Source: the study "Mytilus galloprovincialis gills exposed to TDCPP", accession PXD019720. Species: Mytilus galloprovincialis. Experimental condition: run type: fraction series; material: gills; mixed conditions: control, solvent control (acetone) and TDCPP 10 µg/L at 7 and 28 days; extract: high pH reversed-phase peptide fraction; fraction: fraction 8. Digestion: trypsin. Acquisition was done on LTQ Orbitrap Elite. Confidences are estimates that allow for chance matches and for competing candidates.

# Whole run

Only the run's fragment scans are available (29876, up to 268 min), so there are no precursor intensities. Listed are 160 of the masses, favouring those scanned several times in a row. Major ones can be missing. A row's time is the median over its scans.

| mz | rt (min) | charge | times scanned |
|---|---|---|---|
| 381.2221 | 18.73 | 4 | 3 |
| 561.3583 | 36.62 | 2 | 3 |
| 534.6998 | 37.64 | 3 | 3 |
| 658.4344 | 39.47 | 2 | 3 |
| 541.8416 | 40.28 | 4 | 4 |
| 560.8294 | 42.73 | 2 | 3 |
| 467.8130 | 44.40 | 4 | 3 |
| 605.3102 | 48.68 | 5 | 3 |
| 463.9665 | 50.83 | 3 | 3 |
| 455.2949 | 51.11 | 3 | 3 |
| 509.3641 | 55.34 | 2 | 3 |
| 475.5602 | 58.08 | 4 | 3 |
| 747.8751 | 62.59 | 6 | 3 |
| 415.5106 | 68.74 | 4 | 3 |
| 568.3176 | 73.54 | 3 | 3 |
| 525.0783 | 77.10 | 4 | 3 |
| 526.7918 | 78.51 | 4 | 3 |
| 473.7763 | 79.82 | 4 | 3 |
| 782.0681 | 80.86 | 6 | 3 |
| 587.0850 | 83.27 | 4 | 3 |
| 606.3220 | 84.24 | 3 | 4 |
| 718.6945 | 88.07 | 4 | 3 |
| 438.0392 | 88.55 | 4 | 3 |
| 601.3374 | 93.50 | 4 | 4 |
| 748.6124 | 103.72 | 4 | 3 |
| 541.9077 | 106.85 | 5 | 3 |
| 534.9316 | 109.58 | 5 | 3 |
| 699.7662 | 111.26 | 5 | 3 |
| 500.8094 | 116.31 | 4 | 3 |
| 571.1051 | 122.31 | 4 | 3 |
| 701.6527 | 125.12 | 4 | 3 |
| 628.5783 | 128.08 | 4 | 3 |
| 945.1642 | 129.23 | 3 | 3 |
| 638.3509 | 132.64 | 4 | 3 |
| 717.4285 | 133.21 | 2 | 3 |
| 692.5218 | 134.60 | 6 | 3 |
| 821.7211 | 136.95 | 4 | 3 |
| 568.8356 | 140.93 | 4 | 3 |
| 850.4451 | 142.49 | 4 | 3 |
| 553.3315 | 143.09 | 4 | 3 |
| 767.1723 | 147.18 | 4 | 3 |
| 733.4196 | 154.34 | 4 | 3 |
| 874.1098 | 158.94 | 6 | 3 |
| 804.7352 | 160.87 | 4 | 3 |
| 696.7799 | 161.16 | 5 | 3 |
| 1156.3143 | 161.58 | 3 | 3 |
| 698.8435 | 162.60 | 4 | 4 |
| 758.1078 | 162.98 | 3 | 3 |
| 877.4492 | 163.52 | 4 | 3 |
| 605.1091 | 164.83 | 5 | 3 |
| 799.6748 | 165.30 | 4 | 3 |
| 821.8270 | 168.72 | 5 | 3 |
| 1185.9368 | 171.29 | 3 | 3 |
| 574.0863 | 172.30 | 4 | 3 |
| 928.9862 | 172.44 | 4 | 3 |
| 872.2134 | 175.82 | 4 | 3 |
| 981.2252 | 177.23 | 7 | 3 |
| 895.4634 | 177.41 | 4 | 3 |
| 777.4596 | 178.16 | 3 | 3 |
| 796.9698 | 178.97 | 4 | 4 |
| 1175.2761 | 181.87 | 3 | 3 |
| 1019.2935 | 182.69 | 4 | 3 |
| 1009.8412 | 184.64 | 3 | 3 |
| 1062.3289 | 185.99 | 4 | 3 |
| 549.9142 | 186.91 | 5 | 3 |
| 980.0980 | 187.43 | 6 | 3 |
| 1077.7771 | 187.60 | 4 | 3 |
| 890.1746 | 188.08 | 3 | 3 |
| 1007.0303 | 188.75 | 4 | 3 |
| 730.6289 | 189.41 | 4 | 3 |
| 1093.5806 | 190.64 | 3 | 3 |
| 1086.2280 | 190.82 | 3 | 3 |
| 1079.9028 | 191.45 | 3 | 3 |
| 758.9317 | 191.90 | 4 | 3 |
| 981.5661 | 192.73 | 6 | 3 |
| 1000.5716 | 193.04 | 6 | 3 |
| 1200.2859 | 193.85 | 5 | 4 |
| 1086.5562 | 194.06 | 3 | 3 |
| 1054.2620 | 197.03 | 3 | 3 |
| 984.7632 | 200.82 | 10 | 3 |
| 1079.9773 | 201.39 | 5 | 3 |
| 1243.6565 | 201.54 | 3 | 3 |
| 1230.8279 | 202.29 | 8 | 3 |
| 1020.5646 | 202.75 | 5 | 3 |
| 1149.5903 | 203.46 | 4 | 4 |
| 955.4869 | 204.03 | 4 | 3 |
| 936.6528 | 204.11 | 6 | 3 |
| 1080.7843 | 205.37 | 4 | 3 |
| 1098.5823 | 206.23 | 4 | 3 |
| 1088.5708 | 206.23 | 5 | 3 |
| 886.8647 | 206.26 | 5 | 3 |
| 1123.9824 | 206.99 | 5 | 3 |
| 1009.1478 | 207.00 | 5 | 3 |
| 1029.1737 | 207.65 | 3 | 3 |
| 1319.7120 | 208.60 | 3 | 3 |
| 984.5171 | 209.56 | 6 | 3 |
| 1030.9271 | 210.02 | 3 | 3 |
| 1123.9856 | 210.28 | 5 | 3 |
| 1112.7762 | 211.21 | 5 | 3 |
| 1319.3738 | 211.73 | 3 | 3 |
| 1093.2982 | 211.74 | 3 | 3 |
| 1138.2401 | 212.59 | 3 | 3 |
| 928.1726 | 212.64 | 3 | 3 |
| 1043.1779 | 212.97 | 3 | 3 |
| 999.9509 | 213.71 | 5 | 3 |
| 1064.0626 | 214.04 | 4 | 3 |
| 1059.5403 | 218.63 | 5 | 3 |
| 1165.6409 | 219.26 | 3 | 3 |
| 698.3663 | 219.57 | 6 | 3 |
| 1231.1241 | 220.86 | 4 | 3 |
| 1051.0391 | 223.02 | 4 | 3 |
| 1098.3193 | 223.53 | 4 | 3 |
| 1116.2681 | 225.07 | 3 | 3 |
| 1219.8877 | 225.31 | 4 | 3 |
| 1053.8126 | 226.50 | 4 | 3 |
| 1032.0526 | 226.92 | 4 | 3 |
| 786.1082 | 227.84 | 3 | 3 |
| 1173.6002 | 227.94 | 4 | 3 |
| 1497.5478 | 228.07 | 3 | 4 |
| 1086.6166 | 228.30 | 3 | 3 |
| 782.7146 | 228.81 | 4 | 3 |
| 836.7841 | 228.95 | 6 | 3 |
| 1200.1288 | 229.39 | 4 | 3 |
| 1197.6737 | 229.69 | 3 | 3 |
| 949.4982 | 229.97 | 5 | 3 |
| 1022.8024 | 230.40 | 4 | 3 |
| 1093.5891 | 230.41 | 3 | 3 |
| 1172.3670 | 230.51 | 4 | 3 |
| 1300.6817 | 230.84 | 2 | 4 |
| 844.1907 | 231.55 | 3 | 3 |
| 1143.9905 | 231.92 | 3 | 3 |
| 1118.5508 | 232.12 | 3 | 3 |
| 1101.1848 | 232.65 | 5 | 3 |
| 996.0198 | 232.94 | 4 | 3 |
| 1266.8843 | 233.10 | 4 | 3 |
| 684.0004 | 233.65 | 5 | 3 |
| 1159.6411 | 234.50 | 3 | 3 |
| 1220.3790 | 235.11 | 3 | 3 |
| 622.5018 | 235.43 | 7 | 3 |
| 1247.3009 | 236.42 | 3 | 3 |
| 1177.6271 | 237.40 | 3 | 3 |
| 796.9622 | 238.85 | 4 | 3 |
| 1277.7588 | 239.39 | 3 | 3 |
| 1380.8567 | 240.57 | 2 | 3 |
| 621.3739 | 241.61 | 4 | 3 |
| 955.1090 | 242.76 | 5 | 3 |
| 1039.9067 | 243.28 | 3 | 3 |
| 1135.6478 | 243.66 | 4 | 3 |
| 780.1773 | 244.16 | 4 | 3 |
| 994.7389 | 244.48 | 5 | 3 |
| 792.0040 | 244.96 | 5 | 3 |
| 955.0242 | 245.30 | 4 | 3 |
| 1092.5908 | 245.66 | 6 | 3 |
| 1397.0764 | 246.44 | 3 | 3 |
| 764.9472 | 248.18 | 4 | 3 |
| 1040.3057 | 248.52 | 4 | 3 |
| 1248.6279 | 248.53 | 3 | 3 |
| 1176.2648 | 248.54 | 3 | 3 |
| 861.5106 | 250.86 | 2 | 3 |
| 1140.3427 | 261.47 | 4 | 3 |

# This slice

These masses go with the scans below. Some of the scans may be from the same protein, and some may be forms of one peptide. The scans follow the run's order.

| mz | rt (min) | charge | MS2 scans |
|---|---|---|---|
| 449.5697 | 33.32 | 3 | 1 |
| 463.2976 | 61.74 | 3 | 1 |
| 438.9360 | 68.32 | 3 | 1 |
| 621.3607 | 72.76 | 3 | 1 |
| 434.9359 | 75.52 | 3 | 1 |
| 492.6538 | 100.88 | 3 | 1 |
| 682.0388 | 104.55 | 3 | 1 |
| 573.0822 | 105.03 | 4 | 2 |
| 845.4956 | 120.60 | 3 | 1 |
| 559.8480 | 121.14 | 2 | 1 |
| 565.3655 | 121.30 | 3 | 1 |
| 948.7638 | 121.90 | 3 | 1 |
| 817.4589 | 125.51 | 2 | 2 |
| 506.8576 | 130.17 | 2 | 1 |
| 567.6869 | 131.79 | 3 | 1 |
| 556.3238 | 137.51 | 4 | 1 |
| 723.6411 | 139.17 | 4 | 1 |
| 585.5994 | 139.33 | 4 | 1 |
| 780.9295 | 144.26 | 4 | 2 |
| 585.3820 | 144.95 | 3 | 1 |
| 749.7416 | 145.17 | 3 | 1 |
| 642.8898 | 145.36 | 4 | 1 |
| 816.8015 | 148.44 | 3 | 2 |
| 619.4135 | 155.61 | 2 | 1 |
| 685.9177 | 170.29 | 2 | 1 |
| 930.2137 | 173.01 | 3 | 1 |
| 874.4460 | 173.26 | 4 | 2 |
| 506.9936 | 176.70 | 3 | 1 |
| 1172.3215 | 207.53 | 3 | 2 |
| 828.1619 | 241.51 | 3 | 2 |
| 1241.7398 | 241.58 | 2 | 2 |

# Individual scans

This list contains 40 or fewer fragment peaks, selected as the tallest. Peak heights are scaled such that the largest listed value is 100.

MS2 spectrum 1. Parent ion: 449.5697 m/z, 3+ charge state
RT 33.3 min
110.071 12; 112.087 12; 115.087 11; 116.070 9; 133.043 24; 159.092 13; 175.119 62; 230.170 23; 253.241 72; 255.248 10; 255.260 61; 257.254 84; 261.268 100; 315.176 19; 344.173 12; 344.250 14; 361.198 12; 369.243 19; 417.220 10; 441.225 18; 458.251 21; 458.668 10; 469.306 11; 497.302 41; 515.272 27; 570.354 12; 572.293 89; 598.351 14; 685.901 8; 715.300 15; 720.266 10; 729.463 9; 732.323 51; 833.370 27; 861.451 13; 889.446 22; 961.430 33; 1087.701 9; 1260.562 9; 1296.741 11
Best candidate: [+229.1629]-RQTC[+57.0215]GGPWR
Estimated confidence: firm, 99%
Other possibilities: none close
Source protein: Uncharacterized protein (MGAL_10B067132, A0A8B6CJ24)
Fragment ions: imm R-NH3 112.09, imm C(cam) 133.04, imm W 159.09, y1 175.12, intact tag 230.17, y2-NH3 344.17, y2 361.20, y3-NH3 441.23, y3 458.25, b2-NH3 497.30, y4 515.27, y5 572.29, b3-NH3 598.35, y6-NH3 715.30, y6 732.32, y7 833.37, a6 861.45, b6 889.45, y8 961.43

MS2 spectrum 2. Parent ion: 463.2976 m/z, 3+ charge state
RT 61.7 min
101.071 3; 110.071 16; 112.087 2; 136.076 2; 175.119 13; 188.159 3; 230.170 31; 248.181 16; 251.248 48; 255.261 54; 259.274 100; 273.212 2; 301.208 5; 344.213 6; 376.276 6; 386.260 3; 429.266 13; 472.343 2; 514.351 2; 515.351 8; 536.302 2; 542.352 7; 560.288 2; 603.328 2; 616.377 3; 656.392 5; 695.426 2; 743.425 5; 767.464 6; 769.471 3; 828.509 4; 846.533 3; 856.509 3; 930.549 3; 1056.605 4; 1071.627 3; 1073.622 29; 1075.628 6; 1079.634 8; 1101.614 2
Best candidate: [+229.1629]-AQINSLRK[+229.1629]
Estimated confidence: good, 90%
Other possibilities: none close
Source protein: Uncharacterized protein (MGAL_10B022681, A0A8B6BPQ5)
Fragment ions: imm Q 101.07, imm R-NH3 112.09, intact tag 230.17, a1 273.21, b1 301.21, y1 376.28, b2 429.27, a3 514.35, y2-NH3 515.35, b3 542.35, b4 656.39, b5 743.43, a6 828.51, y5 846.53, b6 856.51

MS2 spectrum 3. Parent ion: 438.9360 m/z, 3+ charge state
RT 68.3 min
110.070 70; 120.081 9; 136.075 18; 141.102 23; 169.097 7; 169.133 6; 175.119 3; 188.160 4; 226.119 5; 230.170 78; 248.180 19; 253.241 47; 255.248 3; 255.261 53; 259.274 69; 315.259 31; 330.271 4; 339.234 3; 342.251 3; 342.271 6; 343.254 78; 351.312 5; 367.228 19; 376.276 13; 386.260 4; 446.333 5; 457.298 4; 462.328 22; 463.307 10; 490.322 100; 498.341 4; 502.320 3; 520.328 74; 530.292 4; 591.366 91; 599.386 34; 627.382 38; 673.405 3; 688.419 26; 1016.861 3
Best candidate: [+229.1629]-IFHPAGSK[+229.1629]
Estimated confidence: firm, 99%
Other possibilities: none close
Source protein: Acetyltransferase component of pyruvate dehydrogenase complex (MGAL_10B087080, A0A8B6D7A5)
Fragment ions: imm H 110.07, imm F 120.08, int PA-CO 141.10, int PA 169.10, int PAG 226.12, intact tag 230.17, a1 315.26, b1 343.25, y1 376.28, a2 462.33, y2 463.31, b2 490.32, y3-H2O 502.32, y3 520.33, y4 591.37, a3 599.39, b3 627.38, y5 688.42

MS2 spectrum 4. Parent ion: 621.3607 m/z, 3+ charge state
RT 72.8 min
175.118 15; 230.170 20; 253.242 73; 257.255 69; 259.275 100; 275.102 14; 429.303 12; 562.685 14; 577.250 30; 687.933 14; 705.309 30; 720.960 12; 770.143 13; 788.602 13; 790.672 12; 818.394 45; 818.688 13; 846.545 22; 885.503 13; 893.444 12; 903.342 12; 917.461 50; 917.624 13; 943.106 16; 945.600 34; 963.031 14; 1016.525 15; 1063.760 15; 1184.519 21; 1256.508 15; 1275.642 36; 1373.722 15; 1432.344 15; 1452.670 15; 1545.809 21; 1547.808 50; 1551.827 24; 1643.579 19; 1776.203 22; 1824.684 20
Best candidate: [+229.1629]-K[+229.1629]STAVVLQC[+57.0215]AGNR
Estimated confidence: firm, 99%
Other possibilities: none close
Source protein: Sulfite oxidase (MGAL_10B073929, A0A8B6CNQ4)
Fragment ions: y1 175.12, intact tag 230.17, y5 577.25, y6 705.31, y7 818.39, b4 846.55, y8 917.46, y9 1016.53, y12 1275.64

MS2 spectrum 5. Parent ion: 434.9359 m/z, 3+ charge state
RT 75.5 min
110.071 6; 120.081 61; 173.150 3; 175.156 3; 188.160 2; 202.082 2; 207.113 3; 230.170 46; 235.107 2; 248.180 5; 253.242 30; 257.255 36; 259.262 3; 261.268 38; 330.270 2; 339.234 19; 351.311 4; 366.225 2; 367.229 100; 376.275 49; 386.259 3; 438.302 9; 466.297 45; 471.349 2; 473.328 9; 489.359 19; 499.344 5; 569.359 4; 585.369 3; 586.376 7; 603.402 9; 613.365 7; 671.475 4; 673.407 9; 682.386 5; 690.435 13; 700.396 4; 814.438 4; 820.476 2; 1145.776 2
Best candidate: [+229.1629]-HVFSNLK[+229.1629]
Estimated confidence: firm, 99%
Other possibilities: none close
Source protein: Uncharacterized protein (MGAL_10B067132, A0A8B6CJ24)
Fragment ions: imm H 110.07, imm F 120.08, int SN 202.08, int FS-CO 207.11, intact tag 230.17, int FS 235.11, a1 339.23, b1 367.23, y1 376.28, a2 438.30, b2 466.30, y2-H2O 471.35, y2 489.36, a3 585.37, y3-NH3 586.38, y3 603.40, b3 613.37, y4-NH3 673.41, b4-H2O 682.39, y4 690.44, b4 700.40, b5 814.44, y5-NH3 820.48

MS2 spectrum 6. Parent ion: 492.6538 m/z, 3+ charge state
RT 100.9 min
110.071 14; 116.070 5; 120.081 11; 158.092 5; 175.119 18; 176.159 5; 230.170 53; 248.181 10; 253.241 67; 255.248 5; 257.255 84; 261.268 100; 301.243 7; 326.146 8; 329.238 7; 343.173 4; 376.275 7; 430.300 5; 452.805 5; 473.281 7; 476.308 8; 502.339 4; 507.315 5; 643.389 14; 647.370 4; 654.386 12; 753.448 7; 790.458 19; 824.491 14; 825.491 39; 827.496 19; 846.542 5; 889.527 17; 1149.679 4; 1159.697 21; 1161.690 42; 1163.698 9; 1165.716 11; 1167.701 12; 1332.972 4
Best candidate: [+229.1629]-K[+229.1629]VFAVIGQR
Estimated confidence: good, 90%
Other possibilities: none close
Source protein: Heparan sulfate proteoglycan 2 (Perlecan) (MGAL_10B066868, A0A8B6E7A6)
Fragment ions: imm F 120.08, y1-NH3 158.09, y1 175.12, intact tag 230.17, y3-NH3 343.17, b4²⁺ 452.81, y4 473.28, b5²⁺ 502.34, y6 643.39, y7 790.46, y8 889.53

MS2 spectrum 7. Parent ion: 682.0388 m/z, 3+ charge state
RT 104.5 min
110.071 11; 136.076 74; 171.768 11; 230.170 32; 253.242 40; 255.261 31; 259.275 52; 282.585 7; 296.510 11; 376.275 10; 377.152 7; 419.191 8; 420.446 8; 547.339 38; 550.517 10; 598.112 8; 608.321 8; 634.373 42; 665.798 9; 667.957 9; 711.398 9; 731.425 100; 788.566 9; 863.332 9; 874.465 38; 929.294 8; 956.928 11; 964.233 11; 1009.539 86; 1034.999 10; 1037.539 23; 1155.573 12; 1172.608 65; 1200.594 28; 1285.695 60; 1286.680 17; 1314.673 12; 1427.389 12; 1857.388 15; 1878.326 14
Best candidate: [+229.1629]-RWTGSGYYLPSGNK[+229.1629]
Estimated confidence: firm, 99%
Other possibilities: none close
Source protein: Uncharacterized protein (MGAL_10B034925, A0A8B6FB62)
Fragment ions: imm Y 136.08, intact tag 230.17, y1 376.28, y3 547.34, y4 634.37, y5 731.43, b6 874.47, a7 1009.54, b7 1037.54, a8 1172.61, b8 1200.59, y10 1314.67

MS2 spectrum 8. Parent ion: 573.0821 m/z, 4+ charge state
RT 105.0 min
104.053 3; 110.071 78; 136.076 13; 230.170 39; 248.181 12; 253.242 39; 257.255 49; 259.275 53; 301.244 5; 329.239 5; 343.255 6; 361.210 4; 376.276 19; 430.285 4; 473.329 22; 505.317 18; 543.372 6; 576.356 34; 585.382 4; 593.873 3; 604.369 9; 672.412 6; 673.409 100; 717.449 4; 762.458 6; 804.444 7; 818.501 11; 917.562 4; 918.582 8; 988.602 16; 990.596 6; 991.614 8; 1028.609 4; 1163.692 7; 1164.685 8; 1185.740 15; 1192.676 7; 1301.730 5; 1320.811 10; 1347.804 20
Best candidate: [+229.1629]-MISK[+229.1629]PIGYHMPAEK[+229.1629]
Estimated confidence: firm, 99%
Other possibilities: none close
Source protein: Mesencephalic astrocyte-derived neurotrophic factor homolog (MGAL_10B080209, A0A8B6DAP3)
Fragment ions: imm M 104.05, imm H 110.07, imm Y 136.08, intact tag 230.17, b1 361.21, y1 376.28, y2 505.32, y3 576.36, y4 673.41, y5 804.44, b4 918.58, b7 1185.74

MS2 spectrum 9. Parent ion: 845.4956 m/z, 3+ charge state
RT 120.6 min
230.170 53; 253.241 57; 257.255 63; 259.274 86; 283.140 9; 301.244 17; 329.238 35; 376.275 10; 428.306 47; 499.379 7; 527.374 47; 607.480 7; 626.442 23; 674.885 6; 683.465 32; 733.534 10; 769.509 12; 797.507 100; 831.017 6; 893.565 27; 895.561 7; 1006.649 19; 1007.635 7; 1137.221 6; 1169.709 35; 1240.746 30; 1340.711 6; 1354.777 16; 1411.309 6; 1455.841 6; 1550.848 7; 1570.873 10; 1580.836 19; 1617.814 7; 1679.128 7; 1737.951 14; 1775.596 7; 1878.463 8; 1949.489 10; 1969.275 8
Best candidate: [+229.1629]-VVVVGNPANTNAYIC[+57.0215]K[+229.1629]K[+229.1629]
Estimated confidence: firm, 99%
Other possibilities: none close
Source protein: Malate dehydrogenase (MGAL_10B049307, Q3S892)
Fragment ions: intact tag 230.17, int NPA 283.14, a1 301.24, b1 329.24, y1 376.28, b2 428.31, a3 499.38, b3 527.37, b4 626.44, b5 683.47, y2 733.53, a6 769.51, b6 797.51, y3 893.57, y4 1006.65, y5 1169.71, y6 1240.75, y8 1455.84

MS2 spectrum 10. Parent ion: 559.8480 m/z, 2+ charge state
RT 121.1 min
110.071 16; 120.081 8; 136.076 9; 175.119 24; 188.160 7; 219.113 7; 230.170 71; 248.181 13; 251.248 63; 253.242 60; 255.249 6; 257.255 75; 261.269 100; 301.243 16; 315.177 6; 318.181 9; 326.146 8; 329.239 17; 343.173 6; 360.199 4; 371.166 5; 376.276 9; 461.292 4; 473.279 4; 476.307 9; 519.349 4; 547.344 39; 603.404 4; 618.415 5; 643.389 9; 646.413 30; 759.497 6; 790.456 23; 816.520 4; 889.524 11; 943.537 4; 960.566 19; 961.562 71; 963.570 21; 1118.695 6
Relative to scan 6, this peptide measures about 357.26 Da lighter. Shared peaks include scan 6's y1, y4, y6 and y7.
Best candidate: [+229.1629]-VFAVIGQR
Estimated confidence: firm, 99%
Other possibilities: none close
Source protein: Heparan sulfate proteoglycan 2 (Perlecan) (MGAL_10B066868, A0A8B6E7A6)
Fragment ions: imm F 120.08, y1 175.12, intact tag 230.17, a1 301.24, int FAV 318.18, b1 329.24, y3-NH3 343.17, y3 360.20, y4 473.28, b2 476.31, a3 519.35, b3 547.34, a4 618.42, y6 643.39, b4 646.41, b5 759.50, y7 790.46, b6 816.52, prec 1118.70

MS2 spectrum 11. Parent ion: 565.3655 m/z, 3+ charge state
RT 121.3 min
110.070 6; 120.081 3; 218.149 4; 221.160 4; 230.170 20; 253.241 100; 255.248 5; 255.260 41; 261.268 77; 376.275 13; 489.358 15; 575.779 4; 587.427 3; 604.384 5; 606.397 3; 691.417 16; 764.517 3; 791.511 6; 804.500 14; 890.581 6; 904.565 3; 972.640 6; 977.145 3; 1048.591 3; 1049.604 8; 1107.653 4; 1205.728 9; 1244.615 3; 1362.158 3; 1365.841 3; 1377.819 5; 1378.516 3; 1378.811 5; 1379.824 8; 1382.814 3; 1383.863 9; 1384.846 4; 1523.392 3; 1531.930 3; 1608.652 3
Best candidate: [+229.1629]-K[+229.1629]GFVLSDIK[+229.1629]
Estimated confidence: firm, 99%
Other possibilities: none close
Source protein: Uncharacterized protein (MGAL_10B067132, A0A8B6CJ24)
Fragment ions: imm F 120.08, intact tag 230.17, y1 376.28, y2 489.36, b1 587.43, y3 604.38, y4 691.42, b3 791.51, y5 804.50, b4 890.58, y8 1107.65, b7 1205.73

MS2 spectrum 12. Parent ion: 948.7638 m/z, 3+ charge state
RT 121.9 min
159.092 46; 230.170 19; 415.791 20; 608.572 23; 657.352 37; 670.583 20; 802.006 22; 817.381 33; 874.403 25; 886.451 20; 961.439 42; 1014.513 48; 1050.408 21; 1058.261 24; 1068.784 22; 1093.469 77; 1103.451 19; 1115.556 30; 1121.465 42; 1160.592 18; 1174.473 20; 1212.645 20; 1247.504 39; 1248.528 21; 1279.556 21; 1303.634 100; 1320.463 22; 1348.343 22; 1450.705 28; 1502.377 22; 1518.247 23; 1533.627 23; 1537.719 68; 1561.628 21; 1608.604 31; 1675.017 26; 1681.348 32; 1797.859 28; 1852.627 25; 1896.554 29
Best candidate: [+229.1629]-NQGQC[+57.0215]GSC[+57.0215]WSFSTTGALEGQHFR
Estimated confidence: firm, 99%
Other possibilities: none close
Source protein: Cathepsin L (MGAL_10B048562, A0A8B6ERX1)
Fragment ions: imm W 159.09, intact tag 230.17, b4 657.35, b5 817.38, b6 874.40, y7 886.45, b7 961.44, y9 1014.51, a8 1093.47, b8-H2O 1103.45, y10 1115.56, b8 1121.47, y12 1303.63, y13 1450.71

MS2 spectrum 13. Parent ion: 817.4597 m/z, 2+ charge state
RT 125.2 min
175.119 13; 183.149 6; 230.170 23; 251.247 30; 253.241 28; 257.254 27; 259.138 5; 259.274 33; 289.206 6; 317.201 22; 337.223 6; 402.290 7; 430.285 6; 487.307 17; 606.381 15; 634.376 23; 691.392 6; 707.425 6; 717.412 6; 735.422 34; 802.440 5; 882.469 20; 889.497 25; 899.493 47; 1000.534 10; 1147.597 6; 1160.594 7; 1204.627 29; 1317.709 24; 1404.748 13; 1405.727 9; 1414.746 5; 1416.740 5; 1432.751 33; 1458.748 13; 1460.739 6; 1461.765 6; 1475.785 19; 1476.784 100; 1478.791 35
Best candidate: [+229.1629]-SLGFTPGPIGTTTR
Estimated confidence: firm, 99%
Other possibilities: none close
Source protein: LEM domain-containing protein (MGAL_10B036253, A0A8B6C2F3)
Fragment ions: y1 175.12, intact tag 230.17, y2-NH3 259.14, a1 289.21, b1 317.20, a2 402.29, b2 430.29, b3 487.31, a4 606.38, b4 634.38, a5 707.43, b5-H2O 717.41, b5 735.42, y8 802.44, y9-NH3 882.47, b7 889.50, y9 899.49, y10 1000.53, y12 1204.63, y13 1317.71

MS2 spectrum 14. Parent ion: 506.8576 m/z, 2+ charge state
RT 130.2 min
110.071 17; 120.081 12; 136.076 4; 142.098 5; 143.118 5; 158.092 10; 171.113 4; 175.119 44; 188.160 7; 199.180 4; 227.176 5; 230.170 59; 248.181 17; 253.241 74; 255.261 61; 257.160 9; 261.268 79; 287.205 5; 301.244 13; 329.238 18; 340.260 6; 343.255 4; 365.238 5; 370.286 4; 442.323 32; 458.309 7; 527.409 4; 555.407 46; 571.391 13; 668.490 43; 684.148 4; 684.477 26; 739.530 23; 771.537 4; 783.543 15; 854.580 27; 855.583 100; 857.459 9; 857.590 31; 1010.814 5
Best candidate: [+229.1629]-VIILAVR
Estimated confidence: firm, 99%
Other possibilities: none close
Source protein: Cytoplasmic FMR1-interacting protein (MGAL_10B046681, A0A8B6F6V7)
Fragment ions: y1-NH3 158.09, y1 175.12, intact tag 230.17, y2-NH3 257.16, a1 301.24, b1 329.24, int IIL 340.26, b2 442.32, y4 458.31, a3 527.41, b3 555.41, y5 571.39, b4 668.49, y6 684.48, b5 739.53

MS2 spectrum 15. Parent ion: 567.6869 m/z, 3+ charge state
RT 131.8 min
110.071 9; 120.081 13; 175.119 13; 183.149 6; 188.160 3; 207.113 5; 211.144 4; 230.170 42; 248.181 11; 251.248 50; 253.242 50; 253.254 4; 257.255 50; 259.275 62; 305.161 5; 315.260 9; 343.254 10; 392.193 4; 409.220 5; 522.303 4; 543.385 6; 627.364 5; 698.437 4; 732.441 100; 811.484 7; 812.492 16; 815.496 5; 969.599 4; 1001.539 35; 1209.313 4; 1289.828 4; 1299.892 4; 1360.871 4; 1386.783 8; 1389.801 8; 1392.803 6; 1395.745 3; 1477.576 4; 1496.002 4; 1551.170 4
Best candidate: [+229.1629]-LK[+229.1629]PGDPILSFR
Estimated confidence: firm, 99%
Other possibilities: none close
Source protein: BTB/POZ domain-containing protein 16 (MGAL_10B092094, A0A8B6BHP5)
Fragment ions: imm F 120.08, y1 175.12, intact tag 230.17, y2-NH3 305.16, a1 315.26, b1 343.25, y3-NH3 392.19, y3 409.22, y4 522.30, int K[+229.1629]PGD 627.36, y6 732.44, y9 1001.54

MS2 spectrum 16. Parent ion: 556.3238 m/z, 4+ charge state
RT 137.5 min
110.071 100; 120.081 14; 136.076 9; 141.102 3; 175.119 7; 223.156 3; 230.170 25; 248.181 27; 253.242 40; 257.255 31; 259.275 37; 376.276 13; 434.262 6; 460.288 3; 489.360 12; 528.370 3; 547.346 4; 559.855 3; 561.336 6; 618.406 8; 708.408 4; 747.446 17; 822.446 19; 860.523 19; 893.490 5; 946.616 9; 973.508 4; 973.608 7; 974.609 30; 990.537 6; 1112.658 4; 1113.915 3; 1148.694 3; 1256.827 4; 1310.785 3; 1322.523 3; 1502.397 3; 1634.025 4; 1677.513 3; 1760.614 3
Best candidate: [+229.1629]-K[+229.1629]YAPSINPANFTALTR
Estimated confidence: firm, 99%
Other possibilities: none close
Source protein: Malate dehydrogenase (MGAL_10B049307, Q3S892)
Fragment ions: imm F 120.08, imm Y 136.08, y1 175.12, intact tag 230.17, y4 460.29, b6²⁺ 559.86, y5 561.34, y6 708.41, y7 822.45, y8 893.49, y9-NH3 973.51, y9 990.54

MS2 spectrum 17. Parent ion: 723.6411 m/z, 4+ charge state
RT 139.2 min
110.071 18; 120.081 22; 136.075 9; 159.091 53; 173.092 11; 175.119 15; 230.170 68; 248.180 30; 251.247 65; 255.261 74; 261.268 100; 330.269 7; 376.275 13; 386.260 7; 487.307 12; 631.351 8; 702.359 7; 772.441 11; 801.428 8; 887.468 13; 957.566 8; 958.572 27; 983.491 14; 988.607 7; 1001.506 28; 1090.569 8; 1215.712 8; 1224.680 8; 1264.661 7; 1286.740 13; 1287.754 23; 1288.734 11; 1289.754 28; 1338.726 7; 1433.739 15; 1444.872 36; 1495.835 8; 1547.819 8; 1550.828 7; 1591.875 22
Best candidate: EAVK[+229.1629]DDNWLNNDFIK[+229.1629]TVQQR
Estimated confidence: good, 90%
Other possibilities: none close
Source protein: Malate dehydrogenase (MGAL_10B049307, Q3S892)
Fragment ions: imm F 120.08, imm W 159.09, a2 173.09, y1 175.12, intact tag 230.17, y5 631.35, int K[+229.1629]DDN 702.36, b5 772.44, b6 887.47, b7-H2O 983.49, y6 988.61, b7 1001.51, y11 1591.88

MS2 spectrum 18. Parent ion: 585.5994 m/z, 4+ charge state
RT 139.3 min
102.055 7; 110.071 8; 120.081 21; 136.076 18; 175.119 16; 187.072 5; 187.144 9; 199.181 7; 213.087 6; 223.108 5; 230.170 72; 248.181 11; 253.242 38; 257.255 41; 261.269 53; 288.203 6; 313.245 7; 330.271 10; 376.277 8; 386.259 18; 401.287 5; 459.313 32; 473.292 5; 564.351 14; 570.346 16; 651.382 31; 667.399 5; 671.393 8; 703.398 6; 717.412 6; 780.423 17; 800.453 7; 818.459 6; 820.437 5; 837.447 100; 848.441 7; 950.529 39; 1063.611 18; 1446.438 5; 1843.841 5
Best candidate: TK[+229.1629]PDK[+229.1629]FTLIGESYLIR
Estimated confidence: firm, 98%
Other possibilities: none close
Source protein: Uncharacterized protein (MGAL_10B067132, A0A8B6CJ24)
Fragment ions: imm E 102.06, imm F 120.08, imm Y 136.08, y1 175.12, int GE 187.07, int PD 213.09, intact tag 230.17, y2 288.20, y3 401.29, b2 459.31, int DK[+229.1629] 473.29, y4 564.35, int K[+229.1629]PD 570.35, y5 651.38, b4 671.39, int PDK[+229.1629]F 717.41, y6 780.42, int PDK[+229.1629]FT 818.46, y7 837.45, y8 950.53, y9 1063.61

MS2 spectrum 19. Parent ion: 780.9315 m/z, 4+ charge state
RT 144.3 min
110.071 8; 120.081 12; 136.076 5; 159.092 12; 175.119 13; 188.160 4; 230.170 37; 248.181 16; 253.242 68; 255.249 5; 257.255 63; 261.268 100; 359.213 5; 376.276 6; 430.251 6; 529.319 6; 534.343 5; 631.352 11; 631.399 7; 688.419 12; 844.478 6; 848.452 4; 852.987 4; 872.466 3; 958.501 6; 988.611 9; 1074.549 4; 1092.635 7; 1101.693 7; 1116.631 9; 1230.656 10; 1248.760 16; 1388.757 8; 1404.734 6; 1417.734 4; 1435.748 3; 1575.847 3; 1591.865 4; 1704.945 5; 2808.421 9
Compared with scan 17, the neutral mass is about 229.16 Da heavier. Recurring here: scan 17's y1, y5, y6 and y11. Shifted by that mass: scan 17's b6 to 1116.63.
Best candidate: [+229.1629]-EAVK[+229.1629]DDNWLNNDFIK[+229.1629]TVQQR
Estimated confidence: firm, 99%
Other possibilities: none close
Source protein: Malate dehydrogenase (MGAL_10B049307, Q3S892)
Fragment ions: imm F 120.08, imm W 159.09, y1 175.12, intact tag 230.17, b1 359.21, b2 430.25, b3 529.32, y5 631.35, y12-NH3²⁺ 844.48, y12²⁺ 852.99, y6 988.61, y7 1101.69, b6 1116.63, y8 1248.76, y11 1591.87, y12 1704.95

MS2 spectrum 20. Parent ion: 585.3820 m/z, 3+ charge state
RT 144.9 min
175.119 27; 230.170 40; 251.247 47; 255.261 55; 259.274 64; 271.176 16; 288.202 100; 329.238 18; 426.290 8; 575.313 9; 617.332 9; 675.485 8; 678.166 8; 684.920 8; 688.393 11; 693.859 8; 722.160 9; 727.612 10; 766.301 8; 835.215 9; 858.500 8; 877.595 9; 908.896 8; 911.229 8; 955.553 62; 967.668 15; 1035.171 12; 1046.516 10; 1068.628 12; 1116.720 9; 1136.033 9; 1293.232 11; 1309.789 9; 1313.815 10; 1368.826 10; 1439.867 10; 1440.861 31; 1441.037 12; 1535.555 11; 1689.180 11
Best candidate: [+229.1629]-VK[+229.1629]LPAVLTADLR
Estimated confidence: firm, 99%
Other possibilities: none close
Source protein: Electron transfer flavoprotein subunit beta (MGAL_10B014513, A0A8B6FWX7)
Fragment ions: y1 175.12, intact tag 230.17, y2-NH3 271.18, y2 288.20, b1 329.24, y5 575.31, y6 688.39, y8 858.50, y9 955.55, b5 967.67, y10 1068.63

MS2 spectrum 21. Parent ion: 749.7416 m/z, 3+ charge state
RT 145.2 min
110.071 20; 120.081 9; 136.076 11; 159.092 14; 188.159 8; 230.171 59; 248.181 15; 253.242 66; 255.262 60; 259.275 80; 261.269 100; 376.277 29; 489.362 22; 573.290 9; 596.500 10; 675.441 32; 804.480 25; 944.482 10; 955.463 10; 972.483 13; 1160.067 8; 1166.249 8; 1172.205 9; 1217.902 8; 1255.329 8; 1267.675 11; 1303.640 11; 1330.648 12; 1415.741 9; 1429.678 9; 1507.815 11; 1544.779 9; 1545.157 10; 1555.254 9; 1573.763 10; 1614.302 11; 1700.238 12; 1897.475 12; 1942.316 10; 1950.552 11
Best candidate: [+229.1629]-C[+57.0215]RPQGSGPFNIEWLK[+229.1629]
Estimated confidence: good, 90%
Other possibilities: none close
Source protein: Heparan sulfate proteoglycan 2 (Perlecan) (MGAL_10B066868, A0A8B6E7A6)
Fragment ions: imm F 120.08, imm W 159.09, intact tag 230.17, y1 376.28, y2 489.36, y3 675.44, y4 804.48, b7-NH3 955.46, b7 972.48, b10 1330.65

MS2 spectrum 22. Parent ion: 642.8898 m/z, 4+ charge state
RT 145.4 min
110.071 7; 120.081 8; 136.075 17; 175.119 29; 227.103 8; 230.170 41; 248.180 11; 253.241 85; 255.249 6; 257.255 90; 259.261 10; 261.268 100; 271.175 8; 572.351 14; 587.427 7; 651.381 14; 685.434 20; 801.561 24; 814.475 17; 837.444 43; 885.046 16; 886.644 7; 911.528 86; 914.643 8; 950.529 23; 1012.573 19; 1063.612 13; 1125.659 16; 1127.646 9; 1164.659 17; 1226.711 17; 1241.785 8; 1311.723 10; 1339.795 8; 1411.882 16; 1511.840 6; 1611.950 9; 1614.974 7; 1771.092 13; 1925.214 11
Compared with scan 18, the neutral mass is about 229.16 Da heavier. Shared peaks include scan 18's y1, y5, y7, y8 and y9.
Best candidate: [+229.1629]-TK[+229.1629]PDK[+229.1629]FTLIGESYLIR
Estimated confidence: good, 90%
Other possibilities: none close
Source protein: Uncharacterized protein (MGAL_10B067132, A0A8B6CJ24)
Fragment ions: imm F 120.08, imm Y 136.08, y1 175.12, intact tag 230.17, y2-NH3 271.18, y5 651.38, y7 837.44, y8 950.53, y9 1063.61, y10 1164.66, y11 1311.72, b10-H2O 1771.09
Probably mixed in: [+229.1629]-K[+229.1629]ITLTPEIGLNLR (3+), giving y5 572.35, y6 685.43, b3 801.56, y7 814.48, y8 911.53, b4 914.64, y9 1012.57, y10 1125.66, y11 1226.71, b7 1241.79, y12 1339.80, b9 1411.88

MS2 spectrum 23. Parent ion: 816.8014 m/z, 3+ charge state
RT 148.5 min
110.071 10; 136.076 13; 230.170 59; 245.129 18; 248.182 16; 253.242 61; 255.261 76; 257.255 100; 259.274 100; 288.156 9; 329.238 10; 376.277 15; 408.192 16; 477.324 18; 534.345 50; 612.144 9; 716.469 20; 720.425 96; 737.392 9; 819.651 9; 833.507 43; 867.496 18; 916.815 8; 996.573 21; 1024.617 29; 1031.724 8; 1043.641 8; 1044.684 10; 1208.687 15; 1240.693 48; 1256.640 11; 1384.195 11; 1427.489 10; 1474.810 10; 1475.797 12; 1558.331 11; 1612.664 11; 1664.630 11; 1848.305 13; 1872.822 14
Best candidate: [+229.1629]-EK[+229.1629]PPNPSPFYIWGTK[+229.1629]
Estimated confidence: firm, 99%
Other possibilities: none close
Source protein: Cytoplasmic FMR1-interacting protein (MGAL_10B046681, A0A8B6F6V7)
Fragment ions: imm Y 136.08, intact tag 230.17, y1 376.28, int PFY 408.19, y2 477.32, y3 534.35, b2 716.47, y4 720.43, y5 833.51, y6 996.57, b5 1024.62, y8 1240.69

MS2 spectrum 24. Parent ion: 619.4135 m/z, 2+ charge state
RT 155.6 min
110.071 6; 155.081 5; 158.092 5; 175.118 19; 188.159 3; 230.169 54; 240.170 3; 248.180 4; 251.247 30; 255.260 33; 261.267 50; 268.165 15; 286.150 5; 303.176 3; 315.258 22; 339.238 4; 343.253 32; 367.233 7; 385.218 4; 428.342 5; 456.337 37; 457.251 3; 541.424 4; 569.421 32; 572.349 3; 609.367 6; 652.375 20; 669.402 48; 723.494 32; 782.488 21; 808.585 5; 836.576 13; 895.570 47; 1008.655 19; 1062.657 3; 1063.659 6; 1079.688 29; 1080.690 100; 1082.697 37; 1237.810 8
Best candidate: [+229.1629]-IIIPGIVGAR
Estimated confidence: firm, 99%
Other possibilities: none close
Source protein: Sulfite oxidase (MGAL_10B073929, A0A8B6CNQ4)
Fragment ions: int PG 155.08, y1-NH3 158.09, y1 175.12, intact tag 230.17, int IPG 268.17, y3-NH3 286.15, y3 303.18, a1 315.26, b1 343.25, int PGIV 367.23, y4-NH3 385.22, a2 428.34, b2 456.34, a3 541.42, b3 569.42, y6 572.35, y7-NH3 652.38, y7 669.40, b5 723.49, y8 782.49, a6 808.59, b6 836.58, y9 895.57, prec 1237.81

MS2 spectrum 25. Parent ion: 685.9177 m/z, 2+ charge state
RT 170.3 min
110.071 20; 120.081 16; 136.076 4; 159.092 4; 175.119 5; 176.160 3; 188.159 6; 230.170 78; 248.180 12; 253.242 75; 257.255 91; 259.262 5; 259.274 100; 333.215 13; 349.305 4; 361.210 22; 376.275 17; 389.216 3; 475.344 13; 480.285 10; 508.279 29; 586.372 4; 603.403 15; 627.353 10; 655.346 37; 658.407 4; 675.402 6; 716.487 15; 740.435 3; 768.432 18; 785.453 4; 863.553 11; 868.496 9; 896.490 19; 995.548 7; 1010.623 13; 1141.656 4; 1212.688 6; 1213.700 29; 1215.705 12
Best candidate: [+229.1629]-MFFLQVK[+229.1629]
Estimated confidence: firm, 99%
Other possibilities: none close
Source protein: Radixin (MGAL_10B004859, A0A8B6D723)
Fragment ions: imm F 120.08, intact tag 230.17, a1 333.22, b1 361.21, y1 376.28, int FLQ 389.22, y2 475.34, a2 480.29, b2 508.28, y3-NH3 586.37, y3 603.40, a3 627.35, b3 655.35, y4 716.49, a4 740.44, b4 768.43, y5 863.55, a5 868.50, b5 896.49, b6 995.55, y6 1010.62

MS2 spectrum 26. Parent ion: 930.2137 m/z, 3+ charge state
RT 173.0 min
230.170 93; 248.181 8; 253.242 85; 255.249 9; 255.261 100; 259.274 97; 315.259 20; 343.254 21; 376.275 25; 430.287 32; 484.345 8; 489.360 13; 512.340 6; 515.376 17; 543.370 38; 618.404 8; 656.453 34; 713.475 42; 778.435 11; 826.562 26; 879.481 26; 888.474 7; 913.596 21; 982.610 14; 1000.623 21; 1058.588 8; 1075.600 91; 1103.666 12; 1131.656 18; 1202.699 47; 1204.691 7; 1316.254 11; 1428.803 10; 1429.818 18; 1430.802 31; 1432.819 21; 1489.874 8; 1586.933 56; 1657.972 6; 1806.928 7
Best candidate: [+229.1629]-ISLLGLSSMAPGK[+229.1629]PVTC[+57.0215]EIK[+229.1629]
Estimated confidence: firm, 99%
Other possibilities: none close
Source protein: Aconitate hydratase, mitochondrial (MGAL_10B008954, A0A8B6CGZ3)
Fragment ions: intact tag 230.17, a1 315.26, b1 343.25, y1 376.28, b2 430.29, y2 489.36, int PGK[+229.1629] 512.34, a3 515.38, b3 543.37, y3 618.40, b4 656.45, b5 713.48, y4 778.44, b6 826.56, y5 879.48, b7 913.60, b8-H2O 982.61, b8 1000.62, y7 1075.60, a9 1103.67, b9 1131.66, b10 1202.70, y9 1489.87, y10 1586.93, y11 1657.97

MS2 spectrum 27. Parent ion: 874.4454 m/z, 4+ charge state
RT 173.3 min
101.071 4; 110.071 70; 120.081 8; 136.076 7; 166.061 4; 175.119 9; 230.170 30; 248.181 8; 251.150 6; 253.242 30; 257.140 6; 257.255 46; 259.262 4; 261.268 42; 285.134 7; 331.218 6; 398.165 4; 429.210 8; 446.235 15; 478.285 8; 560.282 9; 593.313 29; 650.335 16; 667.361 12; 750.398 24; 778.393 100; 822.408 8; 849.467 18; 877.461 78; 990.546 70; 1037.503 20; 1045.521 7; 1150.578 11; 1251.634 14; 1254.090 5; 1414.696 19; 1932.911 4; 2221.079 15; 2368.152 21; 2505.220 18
Best candidate: [+229.1629]-TFDGQVLHFMGTC[+57.0215]K[+229.1629]YTLSQYVNPSSR
Estimated confidence: firm, 99%
Other possibilities: none close
Source protein: Uncharacterized protein (MGAL_10B067132, A0A8B6CJ24)
Fragment ions: imm Q 101.07, imm H 110.07, imm F 120.08, imm Y 136.08, y1 175.12, intact tag 230.17, int LH 251.15, int HF-CO 257.14, int HF 285.13, b1 331.22, y4-NH3 429.21, y4 446.24, b2 478.29, y5 560.28, b3 593.31, b4 650.34, a5 750.40, b5 778.39, y7 822.41, a6 849.47, b6 877.46, b7 990.55, y9 1037.50, y16²⁺ 1045.52, y10 1150.58, y11 1251.63, y12 1414.70, y17 2221.08, y18 2368.15, y19 2505.22

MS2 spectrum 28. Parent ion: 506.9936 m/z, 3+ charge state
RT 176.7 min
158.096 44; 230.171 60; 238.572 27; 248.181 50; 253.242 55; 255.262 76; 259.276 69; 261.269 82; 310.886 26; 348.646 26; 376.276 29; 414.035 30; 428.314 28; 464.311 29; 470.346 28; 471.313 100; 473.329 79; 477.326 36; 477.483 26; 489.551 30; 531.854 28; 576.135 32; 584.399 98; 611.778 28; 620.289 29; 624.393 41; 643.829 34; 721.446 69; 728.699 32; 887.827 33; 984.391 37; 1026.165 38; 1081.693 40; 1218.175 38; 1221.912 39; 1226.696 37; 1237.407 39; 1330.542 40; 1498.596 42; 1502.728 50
Best candidate: [+229.1629]-LQLLTPFTK[+229.1629]
Estimated confidence: firm, 99%
Other possibilities: none close
Source protein: Aconitate hydratase, mitochondrial (MGAL_10B008954, A0A8B6CGZ3)
Fragment ions: intact tag 230.17, y1 376.28, b2 471.31, y2 477.33, b3 584.40, y3 624.39, y4 721.45

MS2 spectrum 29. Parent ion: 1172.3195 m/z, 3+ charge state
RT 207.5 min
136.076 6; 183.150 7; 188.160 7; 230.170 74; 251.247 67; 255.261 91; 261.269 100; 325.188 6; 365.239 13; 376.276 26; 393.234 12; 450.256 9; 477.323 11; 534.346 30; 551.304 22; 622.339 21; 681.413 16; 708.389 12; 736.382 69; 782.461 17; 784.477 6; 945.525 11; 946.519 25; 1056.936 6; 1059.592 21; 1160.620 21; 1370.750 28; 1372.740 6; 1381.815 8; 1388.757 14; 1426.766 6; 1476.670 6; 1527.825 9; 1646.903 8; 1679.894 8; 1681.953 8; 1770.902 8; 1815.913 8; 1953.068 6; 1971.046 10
Best candidate: [+229.1629]-YGTANPLITLDRPINLYPLTNYTFGTK[+229.1629]
Estimated confidence: firm, 99%
Other possibilities: none close
Source protein: Cleavage and polyadenylation specificity factor subunit 5 (MGAL_10B010770, A0A8B6C639)
Fragment ions: imm Y 136.08, intact tag 230.17, int NPL 325.19, a1 365.24, y1 376.28, b1 393.23, b2 450.26, y2 477.32, y3 534.35, b3 551.30, b4 622.34, y4 681.41, a5 708.39, b5 736.38, y5 782.46, y6 945.53, b7 946.52, y8 1160.62, y10 1370.75, b11 1388.76, b12-NH3 1527.83, y12 1646.90, y15-H2O 1953.07

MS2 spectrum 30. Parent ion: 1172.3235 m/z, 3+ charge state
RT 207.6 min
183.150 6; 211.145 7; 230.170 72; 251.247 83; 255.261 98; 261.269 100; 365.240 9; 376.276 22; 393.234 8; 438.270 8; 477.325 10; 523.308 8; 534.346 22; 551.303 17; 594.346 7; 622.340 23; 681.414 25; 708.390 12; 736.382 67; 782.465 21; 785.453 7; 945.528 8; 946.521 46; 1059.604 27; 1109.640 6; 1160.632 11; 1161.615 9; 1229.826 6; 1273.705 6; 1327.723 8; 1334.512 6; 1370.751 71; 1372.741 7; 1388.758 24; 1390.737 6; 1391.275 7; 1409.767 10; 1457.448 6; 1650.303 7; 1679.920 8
Same precursor as scan 29 and at about the same time. Recurring here: that scan's b11, y1, y2, y3, y4, y5, y6 and y10.
Best candidate: [+229.1629]-YGTANPLITLDRPINLYPLTNYTFGTK[+229.1629]
Estimated confidence: good, 90%
Other possibilities: none close
Source protein: Cleavage and polyadenylation specificity factor subunit 5 (MGAL_10B010770, A0A8B6C639)
Fragment ions: int PL-CO 183.15, int PL 211.15, intact tag 230.17, a1 365.24, y1 376.28, b1 393.23, int NPLI 438.27, y2 477.33, a3 523.31, y3 534.35, b3 551.30, a4 594.35, b4 622.34, y4 681.41, a5 708.39, b5 736.38, y5 782.47, y6 945.53, b7 946.52, b8 1059.60, y9 1273.71, y10 1370.75, b11 1388.76

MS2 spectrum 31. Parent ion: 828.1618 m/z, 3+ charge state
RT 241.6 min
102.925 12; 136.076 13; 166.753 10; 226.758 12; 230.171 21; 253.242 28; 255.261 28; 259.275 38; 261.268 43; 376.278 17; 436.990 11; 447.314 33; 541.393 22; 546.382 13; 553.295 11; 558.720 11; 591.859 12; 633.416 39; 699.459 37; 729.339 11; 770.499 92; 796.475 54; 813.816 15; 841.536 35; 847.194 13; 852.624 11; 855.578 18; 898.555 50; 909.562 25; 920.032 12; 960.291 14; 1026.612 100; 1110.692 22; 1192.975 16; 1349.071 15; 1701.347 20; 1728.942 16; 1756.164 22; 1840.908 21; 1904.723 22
Best candidate: [+229.1629]-VLVTGAAGQIAYSLLYSVAK[+229.1629]
Estimated confidence: firm, 99%
Other possibilities: none close
Source protein: Malate dehydrogenase (MGAL_10B049307, Q3S892)
Fragment ions: imm Y 136.08, intact tag 230.17, y1 376.28, y2 447.31, b3 541.39, y3 546.38, y4 633.42, b5 699.46, b6 770.50, y5 796.48, b7 841.54, b8 898.56, y6 909.56, b9 1026.61

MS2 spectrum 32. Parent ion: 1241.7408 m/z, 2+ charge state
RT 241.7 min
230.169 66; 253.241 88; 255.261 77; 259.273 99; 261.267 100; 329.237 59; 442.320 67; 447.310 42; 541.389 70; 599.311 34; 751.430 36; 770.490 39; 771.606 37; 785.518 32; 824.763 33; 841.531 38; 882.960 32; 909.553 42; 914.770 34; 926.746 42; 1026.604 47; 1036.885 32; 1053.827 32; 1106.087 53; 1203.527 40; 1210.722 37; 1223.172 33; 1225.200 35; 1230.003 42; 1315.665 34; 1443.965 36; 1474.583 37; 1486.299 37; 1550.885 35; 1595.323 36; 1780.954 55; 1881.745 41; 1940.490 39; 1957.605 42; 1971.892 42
Same neutral mass as scan 31, at another charge and at about the same time. Recurring here: scan 31's b3, b6, b7, b9, y2 and y6.
Best candidate: [+229.1629]-VLVTGAAGQIAYSLLYSVAK[+229.1629]
Estimated confidence: good, 90%
Other possibilities: none close
Source protein: Malate dehydrogenase (MGAL_10B049307, Q3S892)
Fragment ions: intact tag 230.17, b1 329.24, b2 442.32, y2 447.31, b3 541.39, b6 770.49, b7 841.53, y6 909.55, b9 1026.60, b11 1210.72

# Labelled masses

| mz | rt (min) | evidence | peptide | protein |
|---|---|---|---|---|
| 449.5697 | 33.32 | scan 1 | [+229.1629]-RQTC[+57.0215]GGPWR | Uncharacterized protein (A0A8B6CJ24) |
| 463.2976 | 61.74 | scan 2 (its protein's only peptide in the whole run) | [+229.1629]-AQINSLRK[+229.1629] | Uncharacterized protein (A0A8B6BPQ5) (rests on one peptide) |
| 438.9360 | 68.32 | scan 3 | [+229.1629]-IFHPAGSK[+229.1629] | Acetyltransferase component of pyruvate dehydrogenase complex (A0A8B6D7A5) |
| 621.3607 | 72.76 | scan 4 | [+229.1629]-K[+229.1629]STAVVLQC[+57.0215]AGNR | Sulfite oxidase (A0A8B6CNQ4) |
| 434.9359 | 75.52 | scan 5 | [+229.1629]-HVFSNLK[+229.1629] | Uncharacterized protein (A0A8B6CJ24) |
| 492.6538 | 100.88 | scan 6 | [+229.1629]-K[+229.1629]VFAVIGQR | Heparan sulfate proteoglycan 2 (Perlecan) (A0A8B6E7A6) |
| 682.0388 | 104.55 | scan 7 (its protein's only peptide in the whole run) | [+229.1629]-RWTGSGYYLPSGNK[+229.1629] | Uncharacterized protein (A0A8B6FB62) (rests on one peptide) |
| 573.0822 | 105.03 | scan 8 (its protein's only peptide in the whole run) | [+229.1629]-MISK[+229.1629]PIGYHMPAEK[+229.1629] | Mesencephalic astrocyte-derived neurotrophic factor homolog (A0A8B6DAP3) (rests on one peptide) |
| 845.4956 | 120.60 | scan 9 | [+229.1629]-VVVVGNPANTNAYIC[+57.0215]K[+229.1629]K[+229.1629] | Malate dehydrogenase (Q3S892) |
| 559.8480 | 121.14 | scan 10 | [+229.1629]-VFAVIGQR | Heparan sulfate proteoglycan 2 (Perlecan) (A0A8B6E7A6) |
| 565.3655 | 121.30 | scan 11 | [+229.1629]-K[+229.1629]GFVLSDIK[+229.1629] | Uncharacterized protein (A0A8B6CJ24) |
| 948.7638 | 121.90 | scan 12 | [+229.1629]-NQGQC[+57.0215]GSC[+57.0215]WSFSTTGALEGQHFR | Cathepsin L (A0A8B6ERX1) |
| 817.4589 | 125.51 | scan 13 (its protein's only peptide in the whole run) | [+229.1629]-SLGFTPGPIGTTTR | LEM domain-containing protein (A0A8B6C2F3) (rests on one peptide) |
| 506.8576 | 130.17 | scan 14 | [+229.1629]-VIILAVR | Cytoplasmic FMR1-interacting protein (A0A8B6F6V7) |
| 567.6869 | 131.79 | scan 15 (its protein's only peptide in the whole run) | [+229.1629]-LK[+229.1629]PGDPILSFR | BTB/POZ domain-containing protein 16 (A0A8B6BHP5) (rests on one peptide) |
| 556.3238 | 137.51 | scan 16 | [+229.1629]-K[+229.1629]YAPSINPANFTALTR | Malate dehydrogenase (Q3S892) |
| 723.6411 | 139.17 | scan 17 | EAVK[+229.1629]DDNWLNNDFIK[+229.1629]TVQQR | Malate dehydrogenase (Q3S892) |
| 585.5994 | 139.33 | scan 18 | TK[+229.1629]PDK[+229.1629]FTLIGESYLIR | Uncharacterized protein (A0A8B6CJ24) |
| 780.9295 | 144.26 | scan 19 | [+229.1629]-EAVK[+229.1629]DDNWLNNDFIK[+229.1629]TVQQR | Malate dehydrogenase (Q3S892) |
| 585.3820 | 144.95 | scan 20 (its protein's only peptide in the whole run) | [+229.1629]-VK[+229.1629]LPAVLTADLR | Electron transfer flavoprotein subunit beta (A0A8B6FWX7) (rests on one peptide) |
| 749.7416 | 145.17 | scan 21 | [+229.1629]-C[+57.0215]RPQGSGPFNIEWLK[+229.1629] | Heparan sulfate proteoglycan 2 (Perlecan) (A0A8B6E7A6) |
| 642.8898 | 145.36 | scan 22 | [+229.1629]-TK[+229.1629]PDK[+229.1629]FTLIGESYLIR | Uncharacterized protein (A0A8B6CJ24) |
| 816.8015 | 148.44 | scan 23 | [+229.1629]-EK[+229.1629]PPNPSPFYIWGTK[+229.1629] | Cytoplasmic FMR1-interacting protein (A0A8B6F6V7) |
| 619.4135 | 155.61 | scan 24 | [+229.1629]-IIIPGIVGAR | Sulfite oxidase (A0A8B6CNQ4) |
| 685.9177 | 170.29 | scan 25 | [+229.1629]-MFFLQVK[+229.1629] | Radixin (A0A8B6D723) |
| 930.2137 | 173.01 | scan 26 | [+229.1629]-ISLLGLSSMAPGK[+229.1629]PVTC[+57.0215]EIK[+229.1629] | Aconitate hydratase, mitochondrial (A0A8B6CGZ3) |
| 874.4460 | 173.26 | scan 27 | [+229.1629]-TFDGQVLHFMGTC[+57.0215]K[+229.1629]YTLSQYVNPSSR | Uncharacterized protein (A0A8B6CJ24) |
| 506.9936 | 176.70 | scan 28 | [+229.1629]-LQLLTPFTK[+229.1629] | Aconitate hydratase, mitochondrial (A0A8B6CGZ3) |
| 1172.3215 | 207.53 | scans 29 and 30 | [+229.1629]-YGTANPLITLDRPINLYPLTNYTFGTK[+229.1629] | Cleavage and polyadenylation specificity factor subunit 5 (A0A8B6C639) |
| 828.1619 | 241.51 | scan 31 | [+229.1629]-VLVTGAAGQIAYSLLYSVAK[+229.1629] | Malate dehydrogenase (Q3S892) |
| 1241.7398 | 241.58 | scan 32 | [+229.1629]-VLVTGAAGQIAYSLLYSVAK[+229.1629] | Malate dehydrogenase (Q3S892) |

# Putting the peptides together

- Scans 1, 5, 11, 18, 22 and 27: 5 peptides of Uncharacterized protein (MGAL_10B067132, A0A8B6CJ24). These scans cover residues 68-76, 132-157, 276-291, 437-445 and 571-577 of its 736 residues.
- Scans 4 and 24: 2 peptides of Sulfite oxidase (MGAL_10B073929, A0A8B6CNQ4). These scans cover residues 294-306 and 406-415 of its 588 residues.
- Scans 6, 10 and 21: 3 peptides of Heparan sulfate proteoglycan 2 (Perlecan) (MGAL_10B066868, A0A8B6E7A6). These scans cover residues 441-449 and 643-657 of its 1704 residues.
- Scans 9, 16, 17, 19, 31 and 32: 4 peptides of Malate dehydrogenase (MGAL_10B049307, Q3S892). These scans cover residues 7-26, 126-157 and 211-230 of its 333 residues.
- Scans 14 and 23: 2 peptides of Cytoplasmic FMR1-interacting protein (MGAL_10B046681, A0A8B6F6V7). These scans cover residues 514-520 and 882-896 of its 1267 residues.
- Scans 26 and 28: 2 peptides of Aconitate hydratase, mitochondrial (MGAL_10B008954, A0A8B6CGZ3). These scans cover residues 567-575 and 726-745 of its 782 residues.